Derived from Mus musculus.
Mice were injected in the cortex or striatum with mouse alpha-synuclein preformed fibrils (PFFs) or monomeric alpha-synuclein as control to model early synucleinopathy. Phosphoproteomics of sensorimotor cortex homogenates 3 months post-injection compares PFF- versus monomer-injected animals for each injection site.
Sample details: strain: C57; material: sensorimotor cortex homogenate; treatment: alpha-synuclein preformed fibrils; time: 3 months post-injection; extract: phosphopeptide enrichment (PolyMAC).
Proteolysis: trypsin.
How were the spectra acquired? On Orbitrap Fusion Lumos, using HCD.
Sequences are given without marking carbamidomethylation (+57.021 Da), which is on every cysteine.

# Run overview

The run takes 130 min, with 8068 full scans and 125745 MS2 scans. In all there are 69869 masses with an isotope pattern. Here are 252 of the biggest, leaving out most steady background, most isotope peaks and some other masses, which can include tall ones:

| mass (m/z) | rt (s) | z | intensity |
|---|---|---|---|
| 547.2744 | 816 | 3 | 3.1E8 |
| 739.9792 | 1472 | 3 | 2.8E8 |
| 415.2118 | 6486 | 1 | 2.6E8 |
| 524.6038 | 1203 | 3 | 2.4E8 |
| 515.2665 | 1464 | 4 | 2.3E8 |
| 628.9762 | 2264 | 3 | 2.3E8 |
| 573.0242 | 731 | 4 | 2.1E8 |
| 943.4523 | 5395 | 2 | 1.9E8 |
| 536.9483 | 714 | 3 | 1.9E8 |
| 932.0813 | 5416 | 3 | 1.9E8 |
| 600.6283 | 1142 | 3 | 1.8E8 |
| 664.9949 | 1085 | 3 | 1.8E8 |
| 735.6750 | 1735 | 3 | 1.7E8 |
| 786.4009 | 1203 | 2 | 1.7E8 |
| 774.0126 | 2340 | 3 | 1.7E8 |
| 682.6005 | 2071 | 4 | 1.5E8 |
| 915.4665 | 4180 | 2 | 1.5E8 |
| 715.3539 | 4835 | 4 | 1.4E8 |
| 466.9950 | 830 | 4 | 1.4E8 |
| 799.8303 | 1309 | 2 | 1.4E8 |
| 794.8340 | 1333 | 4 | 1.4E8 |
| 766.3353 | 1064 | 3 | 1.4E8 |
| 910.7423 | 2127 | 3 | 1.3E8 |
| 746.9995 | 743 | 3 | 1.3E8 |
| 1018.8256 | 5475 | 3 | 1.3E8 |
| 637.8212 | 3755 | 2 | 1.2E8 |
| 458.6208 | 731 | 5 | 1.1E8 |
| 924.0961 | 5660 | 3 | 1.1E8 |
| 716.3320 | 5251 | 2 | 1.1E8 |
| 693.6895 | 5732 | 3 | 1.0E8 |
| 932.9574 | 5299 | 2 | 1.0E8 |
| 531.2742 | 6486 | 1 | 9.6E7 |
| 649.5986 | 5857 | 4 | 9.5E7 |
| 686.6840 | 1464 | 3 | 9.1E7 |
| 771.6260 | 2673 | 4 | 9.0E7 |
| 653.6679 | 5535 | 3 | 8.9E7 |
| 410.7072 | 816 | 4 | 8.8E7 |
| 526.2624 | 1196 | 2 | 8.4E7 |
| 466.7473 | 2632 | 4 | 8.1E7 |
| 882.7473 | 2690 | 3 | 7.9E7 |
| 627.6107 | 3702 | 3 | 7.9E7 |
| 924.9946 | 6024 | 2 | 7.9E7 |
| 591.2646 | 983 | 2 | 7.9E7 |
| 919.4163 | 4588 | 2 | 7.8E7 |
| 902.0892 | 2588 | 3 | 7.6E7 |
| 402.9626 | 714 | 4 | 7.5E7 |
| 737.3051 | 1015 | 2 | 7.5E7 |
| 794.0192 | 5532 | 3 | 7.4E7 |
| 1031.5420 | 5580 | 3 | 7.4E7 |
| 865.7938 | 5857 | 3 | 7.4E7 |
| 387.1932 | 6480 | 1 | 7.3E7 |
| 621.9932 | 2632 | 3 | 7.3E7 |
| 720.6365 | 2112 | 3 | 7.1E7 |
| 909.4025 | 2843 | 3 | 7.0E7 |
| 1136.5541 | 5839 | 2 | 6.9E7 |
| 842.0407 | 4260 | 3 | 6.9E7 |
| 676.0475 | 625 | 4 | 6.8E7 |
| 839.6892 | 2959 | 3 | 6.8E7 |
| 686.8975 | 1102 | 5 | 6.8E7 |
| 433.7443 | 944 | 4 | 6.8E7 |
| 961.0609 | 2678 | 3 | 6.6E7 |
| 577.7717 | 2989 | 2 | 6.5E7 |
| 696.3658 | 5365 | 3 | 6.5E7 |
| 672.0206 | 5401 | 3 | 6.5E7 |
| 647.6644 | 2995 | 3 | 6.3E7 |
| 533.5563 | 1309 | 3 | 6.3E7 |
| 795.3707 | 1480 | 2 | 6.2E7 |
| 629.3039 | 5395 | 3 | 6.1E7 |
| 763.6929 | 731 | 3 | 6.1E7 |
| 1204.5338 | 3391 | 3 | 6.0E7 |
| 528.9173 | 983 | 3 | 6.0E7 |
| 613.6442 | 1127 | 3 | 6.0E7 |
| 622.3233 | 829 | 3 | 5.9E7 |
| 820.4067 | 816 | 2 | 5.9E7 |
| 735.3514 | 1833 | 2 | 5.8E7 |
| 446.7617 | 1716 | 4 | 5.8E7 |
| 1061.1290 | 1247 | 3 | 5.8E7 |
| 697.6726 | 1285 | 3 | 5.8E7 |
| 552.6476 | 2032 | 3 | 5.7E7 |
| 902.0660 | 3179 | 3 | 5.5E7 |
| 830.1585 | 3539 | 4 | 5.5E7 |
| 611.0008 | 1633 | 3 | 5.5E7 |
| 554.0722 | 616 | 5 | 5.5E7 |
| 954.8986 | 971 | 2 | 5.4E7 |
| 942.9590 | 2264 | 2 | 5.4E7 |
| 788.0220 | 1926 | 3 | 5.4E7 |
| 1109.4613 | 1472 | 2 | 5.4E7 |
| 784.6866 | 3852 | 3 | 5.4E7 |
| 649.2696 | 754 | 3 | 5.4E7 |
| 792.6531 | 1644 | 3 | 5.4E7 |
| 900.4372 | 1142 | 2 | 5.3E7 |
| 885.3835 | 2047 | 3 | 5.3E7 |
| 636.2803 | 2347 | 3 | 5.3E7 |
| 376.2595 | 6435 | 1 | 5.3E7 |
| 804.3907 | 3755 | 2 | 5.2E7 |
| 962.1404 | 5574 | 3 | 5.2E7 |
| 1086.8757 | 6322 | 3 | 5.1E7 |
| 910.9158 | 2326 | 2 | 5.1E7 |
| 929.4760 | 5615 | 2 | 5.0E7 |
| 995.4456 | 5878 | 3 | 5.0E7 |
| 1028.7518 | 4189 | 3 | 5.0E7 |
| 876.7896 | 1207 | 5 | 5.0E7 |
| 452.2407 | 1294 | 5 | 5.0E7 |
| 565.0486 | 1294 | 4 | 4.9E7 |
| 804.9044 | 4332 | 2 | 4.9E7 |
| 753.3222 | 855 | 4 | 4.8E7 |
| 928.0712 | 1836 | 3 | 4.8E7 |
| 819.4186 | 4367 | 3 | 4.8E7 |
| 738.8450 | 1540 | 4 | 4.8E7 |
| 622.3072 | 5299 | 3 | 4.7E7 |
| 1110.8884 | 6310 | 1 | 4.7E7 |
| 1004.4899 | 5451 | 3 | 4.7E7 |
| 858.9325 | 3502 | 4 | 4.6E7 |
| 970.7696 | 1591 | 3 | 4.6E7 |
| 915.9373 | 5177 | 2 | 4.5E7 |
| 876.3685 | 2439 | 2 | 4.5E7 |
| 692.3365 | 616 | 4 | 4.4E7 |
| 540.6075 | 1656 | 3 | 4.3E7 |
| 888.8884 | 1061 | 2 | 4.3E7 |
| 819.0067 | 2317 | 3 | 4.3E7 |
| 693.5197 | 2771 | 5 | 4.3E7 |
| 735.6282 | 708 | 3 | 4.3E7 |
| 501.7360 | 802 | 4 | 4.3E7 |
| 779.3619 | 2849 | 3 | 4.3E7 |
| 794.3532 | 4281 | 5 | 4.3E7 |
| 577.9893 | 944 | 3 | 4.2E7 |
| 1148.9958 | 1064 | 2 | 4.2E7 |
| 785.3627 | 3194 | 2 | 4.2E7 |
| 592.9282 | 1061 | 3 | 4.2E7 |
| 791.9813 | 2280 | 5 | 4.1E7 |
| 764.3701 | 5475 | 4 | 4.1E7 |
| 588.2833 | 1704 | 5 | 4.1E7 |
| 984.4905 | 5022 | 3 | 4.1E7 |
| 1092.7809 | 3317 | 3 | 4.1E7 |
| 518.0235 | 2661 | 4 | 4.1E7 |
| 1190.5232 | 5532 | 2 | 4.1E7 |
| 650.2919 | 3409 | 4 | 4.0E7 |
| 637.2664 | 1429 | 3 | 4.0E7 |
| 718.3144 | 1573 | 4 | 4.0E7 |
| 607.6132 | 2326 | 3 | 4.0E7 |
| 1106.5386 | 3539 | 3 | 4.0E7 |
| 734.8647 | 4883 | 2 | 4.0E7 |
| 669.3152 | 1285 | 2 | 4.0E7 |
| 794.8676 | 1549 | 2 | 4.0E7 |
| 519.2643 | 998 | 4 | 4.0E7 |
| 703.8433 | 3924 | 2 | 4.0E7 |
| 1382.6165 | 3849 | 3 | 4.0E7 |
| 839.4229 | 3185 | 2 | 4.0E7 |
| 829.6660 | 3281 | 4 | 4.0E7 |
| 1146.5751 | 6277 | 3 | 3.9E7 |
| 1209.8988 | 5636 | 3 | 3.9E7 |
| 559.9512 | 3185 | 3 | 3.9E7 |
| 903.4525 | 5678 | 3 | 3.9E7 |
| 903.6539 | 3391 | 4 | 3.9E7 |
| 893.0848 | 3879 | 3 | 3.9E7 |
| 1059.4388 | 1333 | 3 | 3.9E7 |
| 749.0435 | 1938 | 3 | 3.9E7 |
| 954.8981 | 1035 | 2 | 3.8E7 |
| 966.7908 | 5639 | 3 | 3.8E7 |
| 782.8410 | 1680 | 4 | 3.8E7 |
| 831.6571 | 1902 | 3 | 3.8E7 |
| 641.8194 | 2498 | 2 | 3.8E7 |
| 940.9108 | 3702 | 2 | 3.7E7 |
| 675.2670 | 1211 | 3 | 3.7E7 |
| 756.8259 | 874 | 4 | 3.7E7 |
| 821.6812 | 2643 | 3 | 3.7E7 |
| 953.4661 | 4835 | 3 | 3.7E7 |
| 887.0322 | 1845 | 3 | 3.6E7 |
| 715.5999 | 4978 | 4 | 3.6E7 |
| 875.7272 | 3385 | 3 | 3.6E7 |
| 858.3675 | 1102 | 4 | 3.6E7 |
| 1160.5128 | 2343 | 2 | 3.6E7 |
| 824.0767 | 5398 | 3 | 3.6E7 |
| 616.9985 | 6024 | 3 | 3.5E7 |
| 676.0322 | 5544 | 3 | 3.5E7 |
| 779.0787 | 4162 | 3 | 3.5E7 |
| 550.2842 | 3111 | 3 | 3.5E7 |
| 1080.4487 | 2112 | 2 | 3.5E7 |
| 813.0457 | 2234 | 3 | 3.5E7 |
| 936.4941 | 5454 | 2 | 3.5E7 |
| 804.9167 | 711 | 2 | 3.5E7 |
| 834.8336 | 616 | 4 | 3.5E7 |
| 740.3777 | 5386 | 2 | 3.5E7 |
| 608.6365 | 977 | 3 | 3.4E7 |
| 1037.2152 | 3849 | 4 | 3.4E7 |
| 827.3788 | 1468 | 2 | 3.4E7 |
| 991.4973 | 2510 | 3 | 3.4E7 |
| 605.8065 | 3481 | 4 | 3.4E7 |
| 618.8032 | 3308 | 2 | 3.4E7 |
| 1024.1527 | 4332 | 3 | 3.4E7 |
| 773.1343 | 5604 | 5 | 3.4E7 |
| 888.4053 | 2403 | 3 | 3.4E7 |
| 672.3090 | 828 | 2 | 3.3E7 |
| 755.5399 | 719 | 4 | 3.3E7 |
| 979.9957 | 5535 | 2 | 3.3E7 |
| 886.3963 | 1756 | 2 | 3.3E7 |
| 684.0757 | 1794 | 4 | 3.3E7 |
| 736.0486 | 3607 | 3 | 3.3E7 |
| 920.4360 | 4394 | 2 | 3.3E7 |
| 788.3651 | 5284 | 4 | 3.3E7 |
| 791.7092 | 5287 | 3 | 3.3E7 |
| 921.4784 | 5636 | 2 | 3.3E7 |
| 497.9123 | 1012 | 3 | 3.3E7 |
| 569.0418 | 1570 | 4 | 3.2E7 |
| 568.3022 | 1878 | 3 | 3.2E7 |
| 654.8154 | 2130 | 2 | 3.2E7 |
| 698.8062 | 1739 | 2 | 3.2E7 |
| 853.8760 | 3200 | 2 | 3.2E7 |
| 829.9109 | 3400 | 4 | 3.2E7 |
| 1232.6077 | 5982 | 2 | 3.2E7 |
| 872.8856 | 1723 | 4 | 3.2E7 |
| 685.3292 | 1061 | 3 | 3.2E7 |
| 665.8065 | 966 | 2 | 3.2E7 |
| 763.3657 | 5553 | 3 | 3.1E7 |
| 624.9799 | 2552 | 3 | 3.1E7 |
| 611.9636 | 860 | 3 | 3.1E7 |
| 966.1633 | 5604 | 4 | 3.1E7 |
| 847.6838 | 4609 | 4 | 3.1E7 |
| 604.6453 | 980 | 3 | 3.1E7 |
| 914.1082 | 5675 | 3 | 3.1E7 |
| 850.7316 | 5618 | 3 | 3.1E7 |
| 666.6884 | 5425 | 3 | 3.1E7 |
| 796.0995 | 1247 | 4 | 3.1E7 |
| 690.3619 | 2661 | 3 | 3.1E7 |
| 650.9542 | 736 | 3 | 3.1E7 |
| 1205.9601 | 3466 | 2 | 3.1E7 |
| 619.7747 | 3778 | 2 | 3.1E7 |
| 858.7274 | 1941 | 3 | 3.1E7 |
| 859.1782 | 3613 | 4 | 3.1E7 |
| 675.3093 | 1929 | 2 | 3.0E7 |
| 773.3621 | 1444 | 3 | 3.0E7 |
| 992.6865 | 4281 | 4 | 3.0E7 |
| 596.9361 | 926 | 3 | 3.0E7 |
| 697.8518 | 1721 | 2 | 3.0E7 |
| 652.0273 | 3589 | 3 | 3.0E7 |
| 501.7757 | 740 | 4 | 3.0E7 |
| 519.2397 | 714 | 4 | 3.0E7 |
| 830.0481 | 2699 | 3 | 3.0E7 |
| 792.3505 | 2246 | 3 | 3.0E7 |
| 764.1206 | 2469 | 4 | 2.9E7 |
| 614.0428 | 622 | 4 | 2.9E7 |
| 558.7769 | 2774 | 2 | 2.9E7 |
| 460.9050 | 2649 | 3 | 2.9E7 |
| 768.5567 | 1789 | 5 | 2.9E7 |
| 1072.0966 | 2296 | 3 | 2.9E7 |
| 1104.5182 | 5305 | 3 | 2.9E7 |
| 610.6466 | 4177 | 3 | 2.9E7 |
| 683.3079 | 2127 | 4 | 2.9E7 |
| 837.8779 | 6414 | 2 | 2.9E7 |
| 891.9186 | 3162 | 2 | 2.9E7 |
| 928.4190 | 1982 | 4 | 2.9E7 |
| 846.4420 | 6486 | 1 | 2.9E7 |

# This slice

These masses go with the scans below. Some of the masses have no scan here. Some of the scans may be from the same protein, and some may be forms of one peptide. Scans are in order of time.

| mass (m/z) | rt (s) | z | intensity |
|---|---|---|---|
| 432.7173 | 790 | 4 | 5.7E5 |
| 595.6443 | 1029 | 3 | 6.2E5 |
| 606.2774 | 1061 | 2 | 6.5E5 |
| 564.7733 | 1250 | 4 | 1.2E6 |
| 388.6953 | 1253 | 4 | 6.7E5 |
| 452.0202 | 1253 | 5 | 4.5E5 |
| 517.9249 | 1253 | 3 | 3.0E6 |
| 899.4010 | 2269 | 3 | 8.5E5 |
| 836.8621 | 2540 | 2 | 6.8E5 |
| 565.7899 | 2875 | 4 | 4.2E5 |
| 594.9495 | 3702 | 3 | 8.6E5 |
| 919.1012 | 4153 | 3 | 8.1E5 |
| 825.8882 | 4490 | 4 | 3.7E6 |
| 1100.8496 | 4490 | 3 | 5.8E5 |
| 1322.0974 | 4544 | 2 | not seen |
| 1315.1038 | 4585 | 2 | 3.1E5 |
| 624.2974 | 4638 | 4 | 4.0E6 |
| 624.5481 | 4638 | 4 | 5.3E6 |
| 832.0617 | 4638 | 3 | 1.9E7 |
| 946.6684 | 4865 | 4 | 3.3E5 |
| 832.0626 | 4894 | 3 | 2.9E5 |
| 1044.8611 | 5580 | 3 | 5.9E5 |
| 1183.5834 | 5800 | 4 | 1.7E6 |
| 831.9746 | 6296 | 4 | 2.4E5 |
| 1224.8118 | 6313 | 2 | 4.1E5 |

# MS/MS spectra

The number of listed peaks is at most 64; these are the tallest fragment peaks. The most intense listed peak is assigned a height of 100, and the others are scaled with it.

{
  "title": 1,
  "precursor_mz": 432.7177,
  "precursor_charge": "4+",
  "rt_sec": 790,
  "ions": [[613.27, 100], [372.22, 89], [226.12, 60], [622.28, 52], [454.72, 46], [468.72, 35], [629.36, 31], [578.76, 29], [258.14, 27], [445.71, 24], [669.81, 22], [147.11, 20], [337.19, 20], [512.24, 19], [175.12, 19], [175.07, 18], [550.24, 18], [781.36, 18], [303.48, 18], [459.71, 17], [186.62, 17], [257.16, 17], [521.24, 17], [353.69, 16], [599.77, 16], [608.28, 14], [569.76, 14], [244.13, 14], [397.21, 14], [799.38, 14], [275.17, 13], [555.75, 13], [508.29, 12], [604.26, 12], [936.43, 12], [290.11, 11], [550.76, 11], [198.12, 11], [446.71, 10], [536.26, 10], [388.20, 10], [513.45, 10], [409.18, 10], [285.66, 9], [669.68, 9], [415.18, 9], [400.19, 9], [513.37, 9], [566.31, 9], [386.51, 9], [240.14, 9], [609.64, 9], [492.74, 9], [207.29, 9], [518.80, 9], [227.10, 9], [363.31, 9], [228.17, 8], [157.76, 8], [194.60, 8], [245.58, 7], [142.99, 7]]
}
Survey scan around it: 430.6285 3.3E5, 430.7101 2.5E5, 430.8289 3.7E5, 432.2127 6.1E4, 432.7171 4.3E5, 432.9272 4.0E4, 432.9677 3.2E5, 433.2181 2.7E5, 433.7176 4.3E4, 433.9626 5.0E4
Likeliest peptide: DSHTRTTHYGSLPQK
Certainty: 0.99
Alternatives: none
Fragment annotation:
mz,ion
613.27,b11-H2O++
372.22,y3
226.12,int PQ
622.28,b11++
468.72,b8++
629.36,y6
578.76,b10++
258.14,y2-NH3
669.81,b12-H2O++
147.11,y1
175.07,a2
550.24,b9++
781.36,b7-H2O
459.71,b8-H2O++
186.62,y3++
257.16,y2-H2O
569.76,b10-H2O++
799.38,b7
275.17,y2
936.43,b8
198.12,int PQ-CO
388.20,y7-NH3++
415.18,b11+++
400.19,b7++

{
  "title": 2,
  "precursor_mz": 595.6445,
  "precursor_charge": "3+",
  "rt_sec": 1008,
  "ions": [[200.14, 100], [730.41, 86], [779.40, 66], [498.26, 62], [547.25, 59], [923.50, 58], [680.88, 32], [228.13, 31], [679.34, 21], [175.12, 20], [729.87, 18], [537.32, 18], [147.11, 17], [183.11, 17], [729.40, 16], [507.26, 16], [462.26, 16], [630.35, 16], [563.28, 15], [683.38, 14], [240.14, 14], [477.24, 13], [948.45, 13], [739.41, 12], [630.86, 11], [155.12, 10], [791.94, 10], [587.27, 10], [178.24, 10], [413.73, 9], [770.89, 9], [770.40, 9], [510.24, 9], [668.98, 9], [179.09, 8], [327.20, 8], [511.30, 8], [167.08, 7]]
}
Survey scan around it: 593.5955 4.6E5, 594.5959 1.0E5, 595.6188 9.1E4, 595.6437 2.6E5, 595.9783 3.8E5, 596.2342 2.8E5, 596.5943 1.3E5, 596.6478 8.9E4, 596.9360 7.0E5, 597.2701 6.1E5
Likeliest peptide: NIVTPRT[Phospho]PPPSQGKGR
Certainty: 0.90
Alternatives: none
Fragment annotation:
mz,ion
200.14,a2
730.41,y14-H3PO4++
779.40,y14++
923.50,y9
680.88,y13-H3PO4++
228.13,b2
679.34,y12++
175.12,y1
729.87,y13++
729.40,y7
507.26,int PPPSQ
462.26,y9++
630.35,y12-H3PO4++
413.73,y8++
770.89,y14-NH3++
770.40,y14-H2O++
327.20,b3

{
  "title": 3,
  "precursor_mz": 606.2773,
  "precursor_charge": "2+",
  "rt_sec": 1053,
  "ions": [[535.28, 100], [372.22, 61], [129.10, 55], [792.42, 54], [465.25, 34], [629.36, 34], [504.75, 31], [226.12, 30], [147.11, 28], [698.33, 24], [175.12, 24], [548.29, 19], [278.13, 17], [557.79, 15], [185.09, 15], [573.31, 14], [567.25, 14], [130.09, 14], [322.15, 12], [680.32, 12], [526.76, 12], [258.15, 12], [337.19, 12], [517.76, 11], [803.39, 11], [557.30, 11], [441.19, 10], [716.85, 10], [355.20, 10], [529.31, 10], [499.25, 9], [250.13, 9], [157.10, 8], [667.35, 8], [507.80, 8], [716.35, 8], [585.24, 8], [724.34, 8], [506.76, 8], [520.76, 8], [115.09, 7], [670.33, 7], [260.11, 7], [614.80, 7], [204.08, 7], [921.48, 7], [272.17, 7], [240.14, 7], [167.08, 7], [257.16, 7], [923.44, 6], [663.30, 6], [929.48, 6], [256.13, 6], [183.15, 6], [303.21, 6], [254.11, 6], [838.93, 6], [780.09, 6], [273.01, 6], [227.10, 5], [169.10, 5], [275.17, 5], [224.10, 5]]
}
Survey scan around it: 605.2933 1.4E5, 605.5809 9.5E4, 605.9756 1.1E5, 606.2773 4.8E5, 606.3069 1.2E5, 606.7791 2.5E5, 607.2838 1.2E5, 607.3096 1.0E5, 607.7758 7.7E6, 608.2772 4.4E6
Relative to scan 1, this peptide measures about 516.30 Da lighter. Shared peaks include that scan's y1, y2, y3 and y6.
Likeliest peptide: TT[Phospho]HYGSLPQK
Certainty: 0.70
Alternatives: T[Phospho]THYGSLPQK 0.30
The doubt is over which residue is modified.
Fragment annotation (top candidate):
mz,ion
372.22,y3
129.10,y1-H2O
792.42,y7
465.25,y8++
629.36,y6
147.11,y1
185.09,b2-H3PO4
130.09,y1-NH3
322.15,b3-H3PO4
258.15,y2-NH3
355.20,y3-NH3
506.76,y9-H3PO4++
257.16,y2-H2O
929.48,y8
275.17,y2

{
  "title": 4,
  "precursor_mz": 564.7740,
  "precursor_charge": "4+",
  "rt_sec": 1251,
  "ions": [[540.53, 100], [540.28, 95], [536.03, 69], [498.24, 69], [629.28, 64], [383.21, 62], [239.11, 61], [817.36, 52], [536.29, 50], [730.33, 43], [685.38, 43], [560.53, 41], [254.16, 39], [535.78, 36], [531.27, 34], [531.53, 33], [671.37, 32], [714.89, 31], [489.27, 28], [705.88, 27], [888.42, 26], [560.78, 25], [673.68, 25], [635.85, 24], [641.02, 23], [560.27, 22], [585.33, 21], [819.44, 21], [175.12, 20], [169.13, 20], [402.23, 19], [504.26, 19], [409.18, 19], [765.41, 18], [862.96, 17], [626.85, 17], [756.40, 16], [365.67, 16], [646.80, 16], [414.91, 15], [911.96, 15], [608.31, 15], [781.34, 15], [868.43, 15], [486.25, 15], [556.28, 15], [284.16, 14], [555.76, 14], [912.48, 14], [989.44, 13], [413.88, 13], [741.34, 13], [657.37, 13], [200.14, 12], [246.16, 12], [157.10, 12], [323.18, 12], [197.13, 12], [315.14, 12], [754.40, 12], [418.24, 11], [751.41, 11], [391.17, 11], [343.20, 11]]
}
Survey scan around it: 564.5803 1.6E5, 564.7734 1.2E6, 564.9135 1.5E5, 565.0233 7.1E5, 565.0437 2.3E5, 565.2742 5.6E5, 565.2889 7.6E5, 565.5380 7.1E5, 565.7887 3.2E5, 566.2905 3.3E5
Likeliest peptide: RPS[Phospho]QRSKYLATASTMDHAR
Certainty: 0.70
Alternatives: RPSQRS[Phospho]KYLATASTMDHAR 0.30
The doubt is over which residue is modified.
Fragment annotation (top candidate):
mz,ion
540.53,precursor-H3PO4++++ 13C
540.28,precursor-H3PO4++++
498.24,y4
629.28,y5
383.21,y3
817.36,y7
730.33,y6
254.16,b2
671.37,b12-H3PO4++
714.89,b13-H3PO4++
635.85,b11-H3PO4++
560.27,precursor-H2O++++
585.33,b10-H3PO4++
175.12,y1
409.18,y7++
765.41,b14-H3PO4++
365.67,y6++
989.44,y9
246.16,y2
323.18,b3-H3PO4
315.14,y5++

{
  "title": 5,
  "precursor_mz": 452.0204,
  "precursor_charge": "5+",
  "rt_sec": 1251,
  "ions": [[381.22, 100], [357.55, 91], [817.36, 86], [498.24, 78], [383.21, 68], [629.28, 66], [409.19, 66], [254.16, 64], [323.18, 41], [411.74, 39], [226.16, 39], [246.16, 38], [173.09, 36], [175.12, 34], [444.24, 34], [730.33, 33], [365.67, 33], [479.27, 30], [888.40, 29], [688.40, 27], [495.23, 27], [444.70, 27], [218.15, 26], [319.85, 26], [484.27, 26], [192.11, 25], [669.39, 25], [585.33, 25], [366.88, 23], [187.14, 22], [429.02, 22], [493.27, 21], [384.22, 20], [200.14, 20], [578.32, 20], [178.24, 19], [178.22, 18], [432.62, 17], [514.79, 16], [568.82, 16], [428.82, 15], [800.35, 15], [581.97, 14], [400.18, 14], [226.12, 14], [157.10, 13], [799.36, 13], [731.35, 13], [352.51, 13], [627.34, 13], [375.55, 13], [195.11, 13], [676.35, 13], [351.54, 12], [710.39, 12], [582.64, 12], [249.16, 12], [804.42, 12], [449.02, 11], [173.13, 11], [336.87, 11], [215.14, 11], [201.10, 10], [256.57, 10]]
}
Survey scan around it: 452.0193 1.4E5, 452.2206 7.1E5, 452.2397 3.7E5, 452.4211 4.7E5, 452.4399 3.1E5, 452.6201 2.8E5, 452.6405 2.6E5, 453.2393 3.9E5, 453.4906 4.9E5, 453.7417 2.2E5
Likeliest peptide: RPS[Phospho]QRSKYLATASTMDHAR
Certainty: 0.80
Alternatives: RPSQRS[Phospho]KYLATASTMDHAR 0.15
The doubt is over which residue is modified.
Fragment annotation (top candidate):
mz,ion
817.36,y7
498.24,y4
383.21,y3
629.28,y5
409.19,y7++
254.16,b2
323.18,b3-H3PO4
411.74,b7-H3PO4++
246.16,y2
173.09,int AT
175.12,y1
730.33,y6
365.67,y6++
888.40,y8
495.23,y9++
444.70,y8++
192.11,y3++
585.33,b10-H3PO4++
493.27,b8-H3PO4++
400.18,y7-H2O++
799.36,y7-H2O

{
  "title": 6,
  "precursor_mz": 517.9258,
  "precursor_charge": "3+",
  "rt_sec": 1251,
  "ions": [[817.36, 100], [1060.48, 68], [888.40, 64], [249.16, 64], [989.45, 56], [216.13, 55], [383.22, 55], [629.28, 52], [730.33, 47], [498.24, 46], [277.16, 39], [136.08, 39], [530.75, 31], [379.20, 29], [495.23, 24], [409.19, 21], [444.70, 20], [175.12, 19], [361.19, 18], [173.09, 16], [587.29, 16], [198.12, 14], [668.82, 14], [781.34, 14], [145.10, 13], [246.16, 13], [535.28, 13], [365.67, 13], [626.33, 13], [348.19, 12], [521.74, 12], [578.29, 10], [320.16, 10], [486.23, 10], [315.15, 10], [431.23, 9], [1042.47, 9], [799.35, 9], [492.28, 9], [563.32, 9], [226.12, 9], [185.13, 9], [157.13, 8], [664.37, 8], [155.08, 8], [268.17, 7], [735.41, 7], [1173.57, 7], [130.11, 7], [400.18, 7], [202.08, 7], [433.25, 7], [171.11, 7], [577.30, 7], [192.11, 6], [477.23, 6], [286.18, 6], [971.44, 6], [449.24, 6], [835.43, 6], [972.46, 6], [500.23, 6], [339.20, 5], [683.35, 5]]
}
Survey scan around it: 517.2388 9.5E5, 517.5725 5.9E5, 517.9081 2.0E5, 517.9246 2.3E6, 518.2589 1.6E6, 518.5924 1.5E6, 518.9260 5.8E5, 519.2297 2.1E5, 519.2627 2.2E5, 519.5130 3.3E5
Likeliest peptide: SKYLATASTMDHAR
Certainty: 0.99
Alternatives: none
Fragment annotation:
mz,ion
817.36,y7
1060.48,y10
888.40,y8
249.16,int YL-CO
989.45,y9
216.13,b2
383.22,y3
629.28,y5
730.33,y6
498.24,y4
277.16,int YL
136.08,imm(Y)
530.75,y10++
379.20,b3
495.23,y9++
409.19,y7++
444.70,y8++
175.12,y1
361.19,b3-H2O
173.09,int AT
587.29,y11++
198.12,b2-H2O
668.82,y12++
145.10,int AT-CO
246.16,y2
365.67,y6++
348.19,int YLA
521.74,y10-H2O++
578.29,y11-H2O++
315.15,y5++
1042.47,y10-H2O
799.35,y7-H2O
492.28,b4
563.32,b5
185.13,int LA
157.13,int LA-CO
664.37,b6
155.08,int AT-H2O
268.17,int LAT-H2O
735.41,b7
1173.57,y11
400.18,y7-H2O++
192.11,y3++
286.18,int LAT
971.44,y9-H2O
449.24,int YLAT

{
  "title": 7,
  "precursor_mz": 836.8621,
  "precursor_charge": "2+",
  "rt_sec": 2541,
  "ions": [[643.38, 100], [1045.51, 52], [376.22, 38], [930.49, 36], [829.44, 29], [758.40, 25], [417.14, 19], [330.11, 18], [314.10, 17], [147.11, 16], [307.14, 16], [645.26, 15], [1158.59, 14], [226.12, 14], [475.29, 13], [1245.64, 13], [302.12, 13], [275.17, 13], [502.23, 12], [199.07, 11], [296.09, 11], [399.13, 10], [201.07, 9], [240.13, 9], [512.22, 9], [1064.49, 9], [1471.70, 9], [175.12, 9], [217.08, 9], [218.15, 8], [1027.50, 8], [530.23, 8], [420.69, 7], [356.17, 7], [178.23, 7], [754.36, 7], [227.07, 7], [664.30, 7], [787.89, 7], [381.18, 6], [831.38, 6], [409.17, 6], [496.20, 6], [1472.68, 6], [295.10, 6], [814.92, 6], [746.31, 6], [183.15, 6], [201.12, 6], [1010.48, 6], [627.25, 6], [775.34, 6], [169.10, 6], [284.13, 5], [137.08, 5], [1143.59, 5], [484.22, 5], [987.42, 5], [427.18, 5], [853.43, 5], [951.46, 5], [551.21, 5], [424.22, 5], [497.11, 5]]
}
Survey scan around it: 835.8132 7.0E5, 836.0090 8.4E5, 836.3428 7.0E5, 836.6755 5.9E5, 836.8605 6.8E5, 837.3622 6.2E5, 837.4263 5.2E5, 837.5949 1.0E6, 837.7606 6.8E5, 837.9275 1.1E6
Likeliest peptide: MS[Phospho]ESLDTADPAVTGAK
Certainty: 0.98
Alternatives: none
Fragment annotation:
mz,ion
643.38,y7
1045.51,y11
376.22,y4
930.49,y10
829.44,y9
758.40,y8
417.14,b4-H3PO4
330.11,b3-H3PO4
147.11,y1
645.26,b6-H3PO4
1158.59,y12
475.29,y5
1245.64,y13
275.17,y3
199.07,int ES-H2O
201.07,b2-H3PO4
217.08,int ES
218.15,y2
1027.50,y11-H2O
530.23,b5-H3PO4
201.12,y2-NH3
169.10,int PA
284.13,int ADP
497.11,b4-H2O

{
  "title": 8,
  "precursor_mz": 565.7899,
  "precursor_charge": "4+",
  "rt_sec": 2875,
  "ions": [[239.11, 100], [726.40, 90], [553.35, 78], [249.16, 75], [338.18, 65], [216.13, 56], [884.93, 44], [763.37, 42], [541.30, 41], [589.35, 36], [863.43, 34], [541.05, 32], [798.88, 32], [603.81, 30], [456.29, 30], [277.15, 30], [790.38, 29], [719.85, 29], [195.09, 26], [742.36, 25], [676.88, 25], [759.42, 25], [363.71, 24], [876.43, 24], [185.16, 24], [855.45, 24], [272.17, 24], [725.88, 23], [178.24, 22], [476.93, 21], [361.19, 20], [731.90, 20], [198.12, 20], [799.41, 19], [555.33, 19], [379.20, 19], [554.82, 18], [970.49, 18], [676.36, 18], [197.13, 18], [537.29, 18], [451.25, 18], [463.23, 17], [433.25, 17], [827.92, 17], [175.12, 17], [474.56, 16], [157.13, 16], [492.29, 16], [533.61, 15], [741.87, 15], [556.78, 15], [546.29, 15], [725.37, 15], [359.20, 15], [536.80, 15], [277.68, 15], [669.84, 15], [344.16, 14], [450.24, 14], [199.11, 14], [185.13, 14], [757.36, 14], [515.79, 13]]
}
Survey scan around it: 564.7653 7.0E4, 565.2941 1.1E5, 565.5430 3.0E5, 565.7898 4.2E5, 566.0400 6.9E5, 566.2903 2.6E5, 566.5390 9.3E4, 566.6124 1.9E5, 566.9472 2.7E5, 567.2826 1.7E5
Compared with scan 6, this peptide measures about 708.37 Da heavier. Shared peaks include that scan's b2, b3, b4 and y1. Moved by the same mass, divided by the ion's charge: that scan's y3++ to 546.29 (y9++ here), y6++ to 719.85 (y12++ here), y7++ to 763.37 (y13++ here), y8++ to 798.88 (y14++ here), y10++ to 884.93 (y16++ here).
Likeliest peptide: SKYLATASTMDHAR[Deamidated]HGFLPR
Certainty: 0.90
Alternatives: none
Fragment annotation:
mz,ion
726.40,y6
216.13,b2
884.93,y16++
763.37,y13++
589.35,y5
798.88,y14++
603.81,y10++
790.38,y14-NH3++
719.85,y12++
363.71,y6++
876.43,y16-NH3++
272.17,y2
361.19,b3-H2O
198.12,b2-H2O
379.20,b3
175.12,y1
492.29,b4
546.29,y9++
359.20,b7-H2O++
199.11,b2-NH3

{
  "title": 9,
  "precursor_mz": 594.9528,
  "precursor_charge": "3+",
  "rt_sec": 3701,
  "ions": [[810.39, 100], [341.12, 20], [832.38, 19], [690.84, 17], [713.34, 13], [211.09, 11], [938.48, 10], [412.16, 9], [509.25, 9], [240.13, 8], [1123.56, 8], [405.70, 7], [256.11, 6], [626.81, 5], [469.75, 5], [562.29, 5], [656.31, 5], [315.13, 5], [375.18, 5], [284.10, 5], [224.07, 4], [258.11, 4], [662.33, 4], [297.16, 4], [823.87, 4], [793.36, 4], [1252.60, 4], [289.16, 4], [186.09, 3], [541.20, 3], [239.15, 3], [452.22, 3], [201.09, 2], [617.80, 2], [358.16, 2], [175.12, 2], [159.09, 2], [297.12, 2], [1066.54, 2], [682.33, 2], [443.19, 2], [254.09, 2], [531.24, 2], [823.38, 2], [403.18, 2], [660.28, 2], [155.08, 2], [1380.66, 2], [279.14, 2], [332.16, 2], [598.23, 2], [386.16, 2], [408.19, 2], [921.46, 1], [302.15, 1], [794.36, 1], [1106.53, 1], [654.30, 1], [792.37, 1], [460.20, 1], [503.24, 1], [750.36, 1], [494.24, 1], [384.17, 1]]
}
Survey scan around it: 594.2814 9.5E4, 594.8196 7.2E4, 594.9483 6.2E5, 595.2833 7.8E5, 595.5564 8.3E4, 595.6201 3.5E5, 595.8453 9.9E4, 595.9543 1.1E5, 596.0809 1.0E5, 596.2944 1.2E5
Likeliest peptide: FS[Dehydrated]WGAEGQKPGFGYGGR
Certainty: 0.85
Alternatives: none
Fragment annotation:
mz,ion
810.39,y8
690.84,y14++
713.34,y7
938.48,y9
509.25,y5
1123.56,y11
405.70,y8++
256.11,int S[Dehydrated]W
626.81,y12++
469.75,y9++
562.29,y11++
656.31,y6
315.13,int EGQ
375.18,a3
258.11,int GAE
662.33,y13++
793.36,y8-NH3
1252.60,y12
289.16,y3
186.09,int GQ
452.22,y4
201.09,int AE
617.80,y12-H2O++
175.12,y1
159.09,imm(W)
297.12,int EGQ-H2O
1066.54,y10
682.33,y14-NH3++
531.24,b5
403.18,b3
660.28,b6
155.08,int PG
1380.66,y14
921.46,y9-NH3
302.15,int PGF
1106.53,y11-NH3
460.20,b4
503.24,a5
384.17,int S[Dehydrated]WGA

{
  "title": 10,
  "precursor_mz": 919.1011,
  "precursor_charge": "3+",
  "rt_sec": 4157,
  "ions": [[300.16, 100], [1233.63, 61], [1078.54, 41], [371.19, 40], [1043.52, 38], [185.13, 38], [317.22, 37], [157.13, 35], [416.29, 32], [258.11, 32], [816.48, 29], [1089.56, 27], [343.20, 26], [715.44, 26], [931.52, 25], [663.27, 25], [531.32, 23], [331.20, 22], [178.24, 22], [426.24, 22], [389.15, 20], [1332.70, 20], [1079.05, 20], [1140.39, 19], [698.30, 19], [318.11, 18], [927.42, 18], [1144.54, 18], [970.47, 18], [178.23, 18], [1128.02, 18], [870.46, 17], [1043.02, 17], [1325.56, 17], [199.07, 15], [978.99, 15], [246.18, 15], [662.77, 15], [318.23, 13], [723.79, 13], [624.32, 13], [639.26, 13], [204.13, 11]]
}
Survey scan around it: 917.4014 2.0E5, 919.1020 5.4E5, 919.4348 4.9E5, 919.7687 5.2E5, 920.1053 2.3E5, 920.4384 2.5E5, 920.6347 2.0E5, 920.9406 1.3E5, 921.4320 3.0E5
Likeliest peptide: LADAMAES[Phospho]PSRDVVGSGTDTALDVAVK
Certainty: 0.80
Alternatives: LADAMAESPS[Phospho]RDVVGSGTDTALDVAVK 0.15
The doubt is over which residue is modified.
Fragment annotation (top candidate):
mz,ion
300.16,b3
1233.63,y13
1078.54,y22-H3PO4++
371.19,b4
1043.52,y21-H3PO4++ 13C
185.13,b2
317.22,y3
157.13,a2
416.29,y4
258.11,int ADA
816.48,y8
1089.56,y11
343.20,a4
715.44,y7
931.52,y9
531.32,y5
389.15,int ADAM
1332.70,y14
318.11,int DAM
1043.02,y21-H3PO4++
246.18,y2
662.77,b12++

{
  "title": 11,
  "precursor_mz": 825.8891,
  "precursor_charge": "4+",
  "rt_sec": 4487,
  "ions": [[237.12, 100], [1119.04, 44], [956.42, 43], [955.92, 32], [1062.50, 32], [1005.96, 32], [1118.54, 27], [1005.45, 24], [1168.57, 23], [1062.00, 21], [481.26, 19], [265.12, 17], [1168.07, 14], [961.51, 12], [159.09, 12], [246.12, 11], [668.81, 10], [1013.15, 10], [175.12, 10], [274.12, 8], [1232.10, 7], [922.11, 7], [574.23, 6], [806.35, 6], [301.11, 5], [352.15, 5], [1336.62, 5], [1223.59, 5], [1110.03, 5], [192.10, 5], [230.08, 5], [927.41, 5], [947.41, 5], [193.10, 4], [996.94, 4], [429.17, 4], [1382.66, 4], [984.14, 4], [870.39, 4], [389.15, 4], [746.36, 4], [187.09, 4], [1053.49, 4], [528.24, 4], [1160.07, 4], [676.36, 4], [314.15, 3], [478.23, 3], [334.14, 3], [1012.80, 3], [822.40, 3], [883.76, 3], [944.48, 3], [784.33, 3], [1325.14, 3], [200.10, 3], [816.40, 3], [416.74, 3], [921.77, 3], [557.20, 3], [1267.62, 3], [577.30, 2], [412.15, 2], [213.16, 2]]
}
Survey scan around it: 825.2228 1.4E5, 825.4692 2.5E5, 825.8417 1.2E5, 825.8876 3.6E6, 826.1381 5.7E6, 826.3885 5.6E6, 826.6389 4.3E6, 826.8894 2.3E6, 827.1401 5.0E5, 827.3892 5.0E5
Likeliest peptide: TYSWDNAQVLLVGNKCDMEDERVVSSER
Certainty: 0.99
Alternatives: none
Fragment annotation:
mz,ion
237.12,a2
1119.04,y19++ 13C
956.42,y16++ 13C
955.92,y16++
1062.50,y18++ 13C
1005.96,y17++ 13C
1118.54,y19++
1005.45,y17++
1168.57,y20++ 13C
1062.00,y18++
481.26,y8++
265.12,b2
1168.07,y20++
961.51,y8
159.09,imm(W)
246.12,int SW-CO
668.81,y11++
1013.15,y26+++ 13C
175.12,y1
274.12,int SW
1232.10,y21++
922.11,y24+++ 13C
806.35,y13++
301.11,int DNA
352.15,b3
1336.62,y11
1223.59,y21-NH3++
1110.03,y19-NH3++
230.08,int DN
927.41,y15++
947.41,y16-NH3++
996.94,y17-NH3++
429.17,int DNAQ
870.39,y14++
389.15,int SWD
1053.49,y18-NH3++
676.36,y6
314.15,int NAQ
478.23,y4
334.14,b3-H2O
1012.80,y26+++
944.48,y8-NH3
200.10,int AQ
416.74,y7++
921.77,y24+++
1267.62,y22++
577.30,y5
213.16,int VL

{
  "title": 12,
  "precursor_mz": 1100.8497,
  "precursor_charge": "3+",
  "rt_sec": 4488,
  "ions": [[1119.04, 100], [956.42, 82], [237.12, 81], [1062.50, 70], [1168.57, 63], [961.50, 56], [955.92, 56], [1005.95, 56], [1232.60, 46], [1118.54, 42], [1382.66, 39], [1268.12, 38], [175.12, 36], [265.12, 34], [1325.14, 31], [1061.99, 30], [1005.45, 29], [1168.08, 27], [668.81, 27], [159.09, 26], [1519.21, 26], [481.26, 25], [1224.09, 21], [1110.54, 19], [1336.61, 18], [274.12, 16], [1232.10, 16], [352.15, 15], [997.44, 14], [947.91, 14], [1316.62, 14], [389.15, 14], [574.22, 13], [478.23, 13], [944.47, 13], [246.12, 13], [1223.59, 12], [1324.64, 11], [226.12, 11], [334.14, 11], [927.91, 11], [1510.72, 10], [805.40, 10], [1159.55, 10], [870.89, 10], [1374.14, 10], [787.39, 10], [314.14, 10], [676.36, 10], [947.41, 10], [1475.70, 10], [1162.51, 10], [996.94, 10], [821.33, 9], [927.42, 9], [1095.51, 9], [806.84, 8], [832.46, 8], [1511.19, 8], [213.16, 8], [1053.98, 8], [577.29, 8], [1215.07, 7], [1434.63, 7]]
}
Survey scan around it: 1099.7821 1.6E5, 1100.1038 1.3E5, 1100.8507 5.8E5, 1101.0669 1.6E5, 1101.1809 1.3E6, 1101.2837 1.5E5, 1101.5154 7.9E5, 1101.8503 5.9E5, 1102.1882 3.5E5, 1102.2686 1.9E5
Same neutral mass as scan 11, in a different charge state and at about the same time. Recurring here: scan 11's y11++, y15++, y16++, y17++, y18++, y19++, y20++ and y21++.
Likeliest peptide: TYSWDNAQVLLVGNKCDMEDERVVSSER
Certainty: 0.99
Alternatives: none
Fragment annotation:
mz,ion
1119.04,y19++ 13C
956.42,y16++ 13C
237.12,a2
1062.50,y18++ 13C
1168.57,y20++ 13C
961.50,y8
955.92,y16++
1005.95,y17++ 13C
1232.60,y21++ 13C
1118.54,y19++
175.12,y1
265.12,b2
1325.14,y23++ 13C
1061.99,y18++
1005.45,y17++
1168.08,y20++
668.81,y11++
159.09,imm(W)
481.26,y8++
1224.09,y21-NH3++ 13C
1336.61,y11
274.12,int SW
1232.10,y21++
352.15,b3
997.44,y17-NH3++ 13C
947.91,y16-NH3++ 13C
389.15,int SWD
478.23,y4
944.47,y8-NH3
246.12,int SW-CO
1223.59,y21-NH3++
1324.64,y23++
334.14,b3-H2O
1159.55,y20-NH3++
314.14,int NAQ
676.36,y6
947.41,y16-NH3++
996.94,y17-NH3++
927.42,y15++
832.46,y7
213.16,int VL
577.29,y5
1434.63,y12-NH3

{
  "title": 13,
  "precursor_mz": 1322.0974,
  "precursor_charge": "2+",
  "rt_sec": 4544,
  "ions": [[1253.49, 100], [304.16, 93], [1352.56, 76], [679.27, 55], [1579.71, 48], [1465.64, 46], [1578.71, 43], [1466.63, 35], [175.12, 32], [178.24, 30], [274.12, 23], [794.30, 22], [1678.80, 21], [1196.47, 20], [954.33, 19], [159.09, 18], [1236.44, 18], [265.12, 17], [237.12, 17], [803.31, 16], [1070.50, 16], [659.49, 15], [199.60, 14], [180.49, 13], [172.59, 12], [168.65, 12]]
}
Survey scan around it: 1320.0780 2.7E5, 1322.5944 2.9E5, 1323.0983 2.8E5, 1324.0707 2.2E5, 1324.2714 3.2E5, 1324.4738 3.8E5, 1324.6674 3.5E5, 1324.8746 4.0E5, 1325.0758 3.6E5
Compared with scan 12, the neutral mass is about 657.35 Da lighter. The peaks in common include that scan's b2 and y1. Moved by the same mass: scan 12's y8 to 304.16 (y2 here), y11 to 679.27 (y5 here).
Likeliest peptide: TYSWDNAQVLLVGNKCDMEDER
Certainty: 0.99
Alternatives: none
Fragment annotation:
mz,ion
1253.49,y10
304.16,y2
1352.56,y11
679.27,y5
1579.71,y13 13C
1465.64,y12
1578.71,y13
175.12,y1
274.12,int SW
794.30,y6
1196.47,y9
954.33,y7
159.09,imm(W)
1236.44,y10-NH3
265.12,b2
237.12,a2

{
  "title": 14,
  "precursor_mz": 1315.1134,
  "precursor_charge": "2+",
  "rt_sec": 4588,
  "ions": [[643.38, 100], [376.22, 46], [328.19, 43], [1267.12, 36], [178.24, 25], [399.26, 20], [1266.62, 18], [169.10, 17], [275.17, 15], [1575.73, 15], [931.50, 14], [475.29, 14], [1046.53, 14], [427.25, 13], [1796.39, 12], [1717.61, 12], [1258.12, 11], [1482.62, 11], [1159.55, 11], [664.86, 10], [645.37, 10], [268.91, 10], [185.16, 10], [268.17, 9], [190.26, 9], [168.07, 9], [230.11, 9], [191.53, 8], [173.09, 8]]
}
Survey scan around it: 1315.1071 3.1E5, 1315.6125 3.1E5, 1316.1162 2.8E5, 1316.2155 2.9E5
Likeliest peptide: LVDVICEKMSESLDT[Phospho]ADPAVTGAK
Certainty: 0.40
Alternatives: LVDVICEKMSES[Phospho]LDTADPAVTGAK 0.25; LVDVICEKMS[Phospho]ESLDTADPAVTGAK 0.25
The doubt is over which residue is modified.
Fragment annotation (top candidate):
mz,ion
643.38,y7
376.22,y4
328.19,b3
399.26,a4
169.10,int PA
275.17,y3
475.29,y5
427.25,b4
185.16,a2
268.17,int PAV
230.11,int TGA

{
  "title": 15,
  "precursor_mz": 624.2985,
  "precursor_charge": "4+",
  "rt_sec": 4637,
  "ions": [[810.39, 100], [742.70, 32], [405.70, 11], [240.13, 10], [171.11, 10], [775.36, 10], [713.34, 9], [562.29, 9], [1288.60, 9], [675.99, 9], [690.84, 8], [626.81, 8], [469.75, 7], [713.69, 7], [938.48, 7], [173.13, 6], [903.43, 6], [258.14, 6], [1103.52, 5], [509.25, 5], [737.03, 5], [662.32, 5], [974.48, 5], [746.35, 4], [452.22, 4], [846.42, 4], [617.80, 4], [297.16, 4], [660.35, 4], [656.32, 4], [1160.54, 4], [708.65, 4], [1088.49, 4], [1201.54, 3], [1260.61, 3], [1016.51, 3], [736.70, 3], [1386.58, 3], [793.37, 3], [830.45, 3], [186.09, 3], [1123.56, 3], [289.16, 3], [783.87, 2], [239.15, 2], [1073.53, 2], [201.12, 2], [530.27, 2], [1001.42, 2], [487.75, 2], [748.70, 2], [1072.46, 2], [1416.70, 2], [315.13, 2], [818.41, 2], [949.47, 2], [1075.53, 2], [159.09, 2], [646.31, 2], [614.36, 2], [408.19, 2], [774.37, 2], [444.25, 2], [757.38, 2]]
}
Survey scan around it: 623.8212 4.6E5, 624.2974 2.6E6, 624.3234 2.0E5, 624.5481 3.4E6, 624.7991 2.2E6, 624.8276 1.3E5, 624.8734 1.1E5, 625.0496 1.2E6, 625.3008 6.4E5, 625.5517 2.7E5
Compared with scan 9, the neutral mass is about 711.33 Da heavier. Shared peaks include scan 9's y8++, y9, y9++, y11, y11++, y12++, y13++ and y14++.
Likeliest peptide: GLSLSRFS[Phospho]WGAEGQKPGFGYGGR
Certainty: 0.85
Alternatives: GLSLS[Phospho]RFSWGAEGQKPGFGYGGR 0.10
The doubt is over which residue is modified.
Fragment annotation (top candidate):
mz,ion
810.39,y8
405.70,y8++
240.13,b3-H2O
171.11,b2
775.36,y21+++
713.34,y7
562.29,y11++
690.84,y14++
626.81,y12++
469.75,y9++
938.48,y9
173.13,int LS-CO
258.14,b3
509.25,y5
662.32,y13++
746.35,y20+++
452.22,y4
617.80,y12-H2O++
656.32,y6
708.65,y19+++
793.37,y8-NH3
830.45,b8-H3PO4
186.09,int GQ
1123.56,y11
289.16,y3
783.87,y15++
201.12,int LS
315.13,int EGQ
159.09,imm(W)
614.36,b6
444.25,int SLSR

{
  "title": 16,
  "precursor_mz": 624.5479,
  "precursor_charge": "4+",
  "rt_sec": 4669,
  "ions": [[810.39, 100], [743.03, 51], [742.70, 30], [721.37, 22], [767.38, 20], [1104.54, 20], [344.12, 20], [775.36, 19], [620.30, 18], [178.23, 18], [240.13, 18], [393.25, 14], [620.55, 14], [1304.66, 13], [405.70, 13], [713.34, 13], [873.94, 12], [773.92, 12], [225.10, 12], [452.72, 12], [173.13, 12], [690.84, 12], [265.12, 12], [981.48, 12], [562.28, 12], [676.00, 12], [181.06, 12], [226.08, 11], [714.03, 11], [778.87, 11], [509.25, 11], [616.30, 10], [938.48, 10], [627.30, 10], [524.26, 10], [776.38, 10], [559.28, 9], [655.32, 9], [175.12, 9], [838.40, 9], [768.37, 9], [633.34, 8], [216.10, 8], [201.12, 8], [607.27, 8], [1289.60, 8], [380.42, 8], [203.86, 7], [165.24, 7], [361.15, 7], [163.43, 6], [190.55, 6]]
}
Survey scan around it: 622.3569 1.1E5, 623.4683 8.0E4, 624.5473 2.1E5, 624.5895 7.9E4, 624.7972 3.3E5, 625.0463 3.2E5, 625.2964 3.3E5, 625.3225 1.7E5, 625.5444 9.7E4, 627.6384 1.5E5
Likeliest peptide: GLS[Phospho]LSRFSWGAEGQKPGFGYGGR via the M+1 peak
Certainty: 0.45
Alternatives: GLSLSRFS[Phospho]WGAEGQKPGFGYGGR via the M+1 peak 0.30; GLSLS[Phospho]RFSWGAEGQKPGFGYGGR via the M+1 peak 0.15
The doubt is over which residue is modified.
Fragment annotation (top candidate):
mz,ion
810.39,y8
775.36,y21+++
240.13,b3-H3PO4
405.70,y8++
713.34,y7
690.84,y14++
562.28,y11++
509.25,y5
938.48,y9
175.12,y1

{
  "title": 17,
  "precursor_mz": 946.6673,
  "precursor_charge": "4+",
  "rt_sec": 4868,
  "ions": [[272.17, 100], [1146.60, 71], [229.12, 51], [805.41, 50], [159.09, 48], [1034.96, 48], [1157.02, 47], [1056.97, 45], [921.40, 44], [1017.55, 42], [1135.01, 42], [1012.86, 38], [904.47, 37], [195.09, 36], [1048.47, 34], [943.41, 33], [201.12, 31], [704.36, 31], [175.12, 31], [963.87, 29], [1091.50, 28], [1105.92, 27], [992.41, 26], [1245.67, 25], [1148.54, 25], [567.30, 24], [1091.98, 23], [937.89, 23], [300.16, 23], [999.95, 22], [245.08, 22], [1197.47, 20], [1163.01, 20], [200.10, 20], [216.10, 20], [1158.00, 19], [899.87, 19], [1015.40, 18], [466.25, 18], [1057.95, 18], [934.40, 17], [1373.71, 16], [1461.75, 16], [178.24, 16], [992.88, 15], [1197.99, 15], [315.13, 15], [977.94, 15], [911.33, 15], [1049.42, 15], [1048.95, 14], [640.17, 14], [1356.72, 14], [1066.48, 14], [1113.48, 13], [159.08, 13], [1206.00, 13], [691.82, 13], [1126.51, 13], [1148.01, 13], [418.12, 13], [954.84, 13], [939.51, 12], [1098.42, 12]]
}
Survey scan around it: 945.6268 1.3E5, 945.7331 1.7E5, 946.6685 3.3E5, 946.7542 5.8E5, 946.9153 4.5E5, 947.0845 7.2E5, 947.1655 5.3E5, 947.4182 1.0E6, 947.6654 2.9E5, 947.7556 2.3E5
Likeliest peptide: HGS[Phospho]YDSLASDHSGQEDEEWLSQVEIVTHTGPHR
Certainty: 0.85
Alternatives: HGSYDS[Phospho]LASDHSGQEDEEWLSQVEIVTHTGPHR 0.10
The doubt is over which residue is modified.
Fragment annotation (top candidate):
mz,ion
1146.60,y10
805.41,y7
159.09,imm(W)
1017.55,y9
1012.86,b18++
904.47,y8
195.09,b2
704.36,y6
175.12,y1
963.87,b18-H3PO4++
1245.67,y11
567.30,y5
1015.40,b10-H3PO4
466.25,y4
1373.71,y12
315.13,int GQE
911.33,b8
640.17,b5

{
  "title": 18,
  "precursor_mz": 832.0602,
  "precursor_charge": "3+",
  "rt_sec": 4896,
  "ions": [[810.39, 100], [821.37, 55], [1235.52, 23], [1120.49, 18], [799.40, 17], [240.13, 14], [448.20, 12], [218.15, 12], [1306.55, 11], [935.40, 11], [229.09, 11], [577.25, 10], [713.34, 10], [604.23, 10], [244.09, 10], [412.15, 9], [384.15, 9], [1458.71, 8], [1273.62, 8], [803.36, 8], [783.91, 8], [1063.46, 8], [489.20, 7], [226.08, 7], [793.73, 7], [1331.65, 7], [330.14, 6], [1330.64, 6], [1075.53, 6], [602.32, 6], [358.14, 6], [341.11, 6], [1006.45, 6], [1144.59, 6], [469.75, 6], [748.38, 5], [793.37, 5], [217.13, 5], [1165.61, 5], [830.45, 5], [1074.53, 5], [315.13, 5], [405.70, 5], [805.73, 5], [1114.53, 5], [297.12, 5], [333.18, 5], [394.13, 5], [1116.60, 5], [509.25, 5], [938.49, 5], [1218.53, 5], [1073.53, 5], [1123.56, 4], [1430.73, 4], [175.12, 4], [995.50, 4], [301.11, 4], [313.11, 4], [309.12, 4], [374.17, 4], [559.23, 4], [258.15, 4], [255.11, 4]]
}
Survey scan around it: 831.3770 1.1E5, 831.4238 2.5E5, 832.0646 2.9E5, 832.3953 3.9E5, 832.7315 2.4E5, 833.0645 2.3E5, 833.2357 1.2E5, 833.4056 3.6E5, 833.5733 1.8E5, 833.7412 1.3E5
Likeliest peptide: GLSLSRFS[Phospho]WGAEGQKPGFGYGGR
Certainty: 0.45
Alternatives: GLS[Phospho]LSRFSWGAEGQKPGFGYGGR 0.30; GLSLS[Phospho]RFSWGAEGQKPGFGYGGR 0.20
The doubt is over which residue is modified.
Fragment annotation (top candidate):
mz,ion
810.39,y8
799.40,precursor-H3PO4+++
240.13,b3-H2O
713.34,y7
1458.71,b14-H3PO4
1273.62,b12-H3PO4
1331.65,b13-H3PO4 13C
1330.64,b13-H3PO4
1075.53,b10-H3PO4 13C2
1144.59,b11-H3PO4
469.75,y9++
793.37,y8-NH3
830.45,b8-H3PO4
1074.53,b10-H3PO4 13C
315.13,int EGQ
405.70,y8++
297.12,int EGQ-H2O
509.25,y5
938.49,y9
1073.53,b10-H3PO4
1123.56,y11
175.12,y1
258.15,b3

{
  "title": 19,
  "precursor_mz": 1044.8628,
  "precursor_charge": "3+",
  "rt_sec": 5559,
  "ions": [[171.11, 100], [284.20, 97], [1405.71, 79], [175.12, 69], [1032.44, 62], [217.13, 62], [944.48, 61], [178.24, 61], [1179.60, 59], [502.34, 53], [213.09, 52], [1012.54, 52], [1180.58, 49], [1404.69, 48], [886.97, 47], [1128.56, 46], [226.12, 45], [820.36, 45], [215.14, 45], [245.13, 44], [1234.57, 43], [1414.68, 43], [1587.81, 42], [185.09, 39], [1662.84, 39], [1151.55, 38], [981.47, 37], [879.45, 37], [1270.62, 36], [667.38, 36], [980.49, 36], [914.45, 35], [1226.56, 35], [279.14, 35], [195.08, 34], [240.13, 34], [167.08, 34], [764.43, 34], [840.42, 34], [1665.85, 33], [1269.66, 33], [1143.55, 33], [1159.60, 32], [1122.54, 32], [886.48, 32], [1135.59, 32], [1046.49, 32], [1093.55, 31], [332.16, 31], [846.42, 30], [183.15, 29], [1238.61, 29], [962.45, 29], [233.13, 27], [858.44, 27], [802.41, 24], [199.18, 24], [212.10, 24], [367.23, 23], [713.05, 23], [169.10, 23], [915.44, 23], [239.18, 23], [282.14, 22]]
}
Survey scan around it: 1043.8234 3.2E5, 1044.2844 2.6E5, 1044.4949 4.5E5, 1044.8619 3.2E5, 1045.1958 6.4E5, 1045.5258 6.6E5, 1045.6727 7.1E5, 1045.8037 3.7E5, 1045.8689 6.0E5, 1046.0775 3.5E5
Likeliest peptide: AVLITYGPYAVNGKIS[Phospho]PQSNVDFDLTLR via the M+1 peak
Certainty: 0.65
Alternatives: AVLIT[Phospho]YGPYAVNGKISPQSN[Deamidated]VDFDLTLR 0.15
Fragment annotation (top candidate):
mz,ion
171.11,b2
284.20,b3
175.12,y1
1179.60,y10
502.34,y4
1404.69,y12
879.45,y7
764.43,y6
886.48,y16-H3PO4++
1135.59,b22-H3PO4++
332.16,int PYA

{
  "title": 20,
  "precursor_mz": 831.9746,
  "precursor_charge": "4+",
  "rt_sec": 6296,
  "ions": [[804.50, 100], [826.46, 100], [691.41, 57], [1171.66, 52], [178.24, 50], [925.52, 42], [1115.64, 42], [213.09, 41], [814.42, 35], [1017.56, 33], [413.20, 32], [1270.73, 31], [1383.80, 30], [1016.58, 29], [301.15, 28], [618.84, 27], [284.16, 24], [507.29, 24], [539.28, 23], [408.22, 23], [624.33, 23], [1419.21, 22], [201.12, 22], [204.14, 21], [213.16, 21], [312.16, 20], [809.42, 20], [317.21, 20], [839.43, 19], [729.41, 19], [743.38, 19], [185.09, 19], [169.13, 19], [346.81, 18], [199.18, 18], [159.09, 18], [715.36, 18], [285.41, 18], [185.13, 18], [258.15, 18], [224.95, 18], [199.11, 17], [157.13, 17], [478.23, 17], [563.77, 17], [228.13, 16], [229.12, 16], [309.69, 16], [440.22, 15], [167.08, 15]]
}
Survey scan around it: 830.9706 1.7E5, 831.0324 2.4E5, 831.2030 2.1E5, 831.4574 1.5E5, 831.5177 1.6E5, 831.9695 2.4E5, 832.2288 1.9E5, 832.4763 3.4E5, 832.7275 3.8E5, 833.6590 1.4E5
Likeliest peptide: LPPNVVAIPDVVQAATGADILVFVVPHQFIGK
Certainty: 0.90
Alternatives: none
Fragment annotation:
mz,ion
804.50,b8
826.46,y7
691.41,b7
1171.66,y10
925.52,y8
1115.64,b11
213.09,int PD
1270.73,y11
1383.80,y12
1016.58,b10
301.15,int AATG
507.29,int PPNVV
539.28,int PDVVQ
408.22,int PPNV
201.12,int DI-CO
204.14,y2
213.16,int LV
312.16,int PDV
809.42,y7-NH3
317.21,y3
729.41,y6
185.09,int PD-CO
185.13,int AI
157.13,int AI-CO
228.13,int VQ
229.12,int DI

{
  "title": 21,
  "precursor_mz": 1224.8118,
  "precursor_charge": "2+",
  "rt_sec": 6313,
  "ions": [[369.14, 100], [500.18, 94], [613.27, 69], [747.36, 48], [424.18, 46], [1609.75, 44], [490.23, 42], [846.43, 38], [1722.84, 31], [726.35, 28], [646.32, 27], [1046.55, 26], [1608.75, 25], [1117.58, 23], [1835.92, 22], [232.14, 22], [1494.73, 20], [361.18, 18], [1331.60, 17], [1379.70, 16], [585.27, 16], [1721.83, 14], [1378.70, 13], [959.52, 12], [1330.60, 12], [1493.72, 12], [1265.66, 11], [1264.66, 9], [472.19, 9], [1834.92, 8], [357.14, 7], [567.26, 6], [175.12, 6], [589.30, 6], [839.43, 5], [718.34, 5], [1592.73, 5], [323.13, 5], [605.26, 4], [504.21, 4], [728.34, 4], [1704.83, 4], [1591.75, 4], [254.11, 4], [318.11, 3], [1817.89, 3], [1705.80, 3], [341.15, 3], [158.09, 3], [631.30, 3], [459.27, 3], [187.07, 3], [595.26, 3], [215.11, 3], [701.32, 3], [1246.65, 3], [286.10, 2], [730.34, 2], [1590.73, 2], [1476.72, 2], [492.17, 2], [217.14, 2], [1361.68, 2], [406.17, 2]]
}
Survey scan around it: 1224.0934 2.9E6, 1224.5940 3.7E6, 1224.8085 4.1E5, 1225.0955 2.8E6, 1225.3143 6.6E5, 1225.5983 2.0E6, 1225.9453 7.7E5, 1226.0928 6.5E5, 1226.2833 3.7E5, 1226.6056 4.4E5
Likeliest peptide: no peptide assigned

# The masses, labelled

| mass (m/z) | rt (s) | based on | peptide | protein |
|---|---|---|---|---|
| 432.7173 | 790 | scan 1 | DSHTRTTHYGSLPQK | Mbp (or a close relative) |
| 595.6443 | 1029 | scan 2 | NIVTPRT[Phospho]PPPSQGKGR | Mbp |
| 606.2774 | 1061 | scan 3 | TT[Phospho]HYGSLPQK (site uncertain) | Mbp (or a close relative) |
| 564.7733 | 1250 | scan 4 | RPS[Phospho]QRSKYLATASTMDHAR (site uncertain) | Mbp (or a close relative) |
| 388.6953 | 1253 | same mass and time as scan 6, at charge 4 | SKYLATASTMDHAR | Mbp (or a close relative) |
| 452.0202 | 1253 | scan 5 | RPS[Phospho]QRSKYLATASTMDHAR (site uncertain) | Mbp (or a close relative) |
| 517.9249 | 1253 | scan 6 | SKYLATASTMDHAR | Mbp (or a close relative) |
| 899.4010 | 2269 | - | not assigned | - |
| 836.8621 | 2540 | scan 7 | MS[Phospho]ESLDTADPAVTGAK | Rab3a |
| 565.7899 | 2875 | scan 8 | SKYLATASTMDHAR[Deamidated]HGFLPR | Mbp (or a close relative) |
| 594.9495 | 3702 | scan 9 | FS[Dehydrated]WGAEGQKPGFGYGGR | Mbp (or a close relative) |
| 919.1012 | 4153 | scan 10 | LADAMAES[Phospho]PSRDVVGSGTDTALDVAVK (site uncertain) | a variant or close relative of Bcas3 |
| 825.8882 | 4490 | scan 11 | TYSWDNAQVLLVGNKCDMEDERVVSSER | Rab3a |
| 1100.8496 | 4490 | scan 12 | TYSWDNAQVLLVGNKCDMEDERVVSSER | Rab3a |
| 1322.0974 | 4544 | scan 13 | TYSWDNAQVLLVGNKCDMEDER | Rab3a |
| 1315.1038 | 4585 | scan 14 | LVDVICEKMSESLDT[Phospho]ADPAVTGAK (site uncertain) | Rab3a |
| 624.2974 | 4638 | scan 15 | GLSLSRFS[Phospho]WGAEGQKPGFGYGGR (site uncertain) | Mbp (or a close relative) |
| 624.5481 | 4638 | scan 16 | GLS[Phospho]LSRFSWGAEGQKPGFGYGGR via the M+1 peak (site uncertain) | Mbp (or a close relative) |
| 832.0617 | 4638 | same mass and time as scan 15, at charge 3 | GLSLSRFS[Phospho]WGAEGQKPGFGYGGR (site uncertain) | Mbp (or a close relative) |
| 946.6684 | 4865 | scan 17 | HGS[Phospho]YDSLASDHSGQEDEEWLSQVEIVTHTGPHR (site uncertain) | Bcas3 |
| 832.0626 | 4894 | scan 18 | GLSLSRFS[Phospho]WGAEGQKPGFGYGGR (site uncertain) | Mbp (or a close relative) |
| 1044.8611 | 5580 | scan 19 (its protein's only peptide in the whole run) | AVLITYGPYAVNGKIS[Phospho]PQSNVDFDLTLR via the M+1 peak (uncertain) | Mettl26, if the peptide is right (rests on one peptide) |
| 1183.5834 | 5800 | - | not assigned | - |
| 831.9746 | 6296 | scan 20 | LPPNVVAIPDVVQAATGADILVFVVPHQFIGK | Gpd1 |
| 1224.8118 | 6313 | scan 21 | not assigned | - |

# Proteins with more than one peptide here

- Scans 1, 2, 3, 4, 5, 6, 8, 9, 15, 16 and 18: 8 peptides of Isoform 4 of Myelin basic protein (Mbp, P04370-4). These scans cover residues 6-30, 84-98 and 116-154 of its 195 residues. 7 of the peptides could also come from a close relative.
- Scans 7, 11, 12, 13 and 14: 4 peptides of Ras-related protein Rab-3A (Rab3a, P63011). These scans cover residues 122-149 and 179-202 of its 220 residues.
- Scans 10 and 17: 2 peptides of BCAS3 microtubule associated cell migration factor (Bcas3, Q8CCN5) or of its close relatives.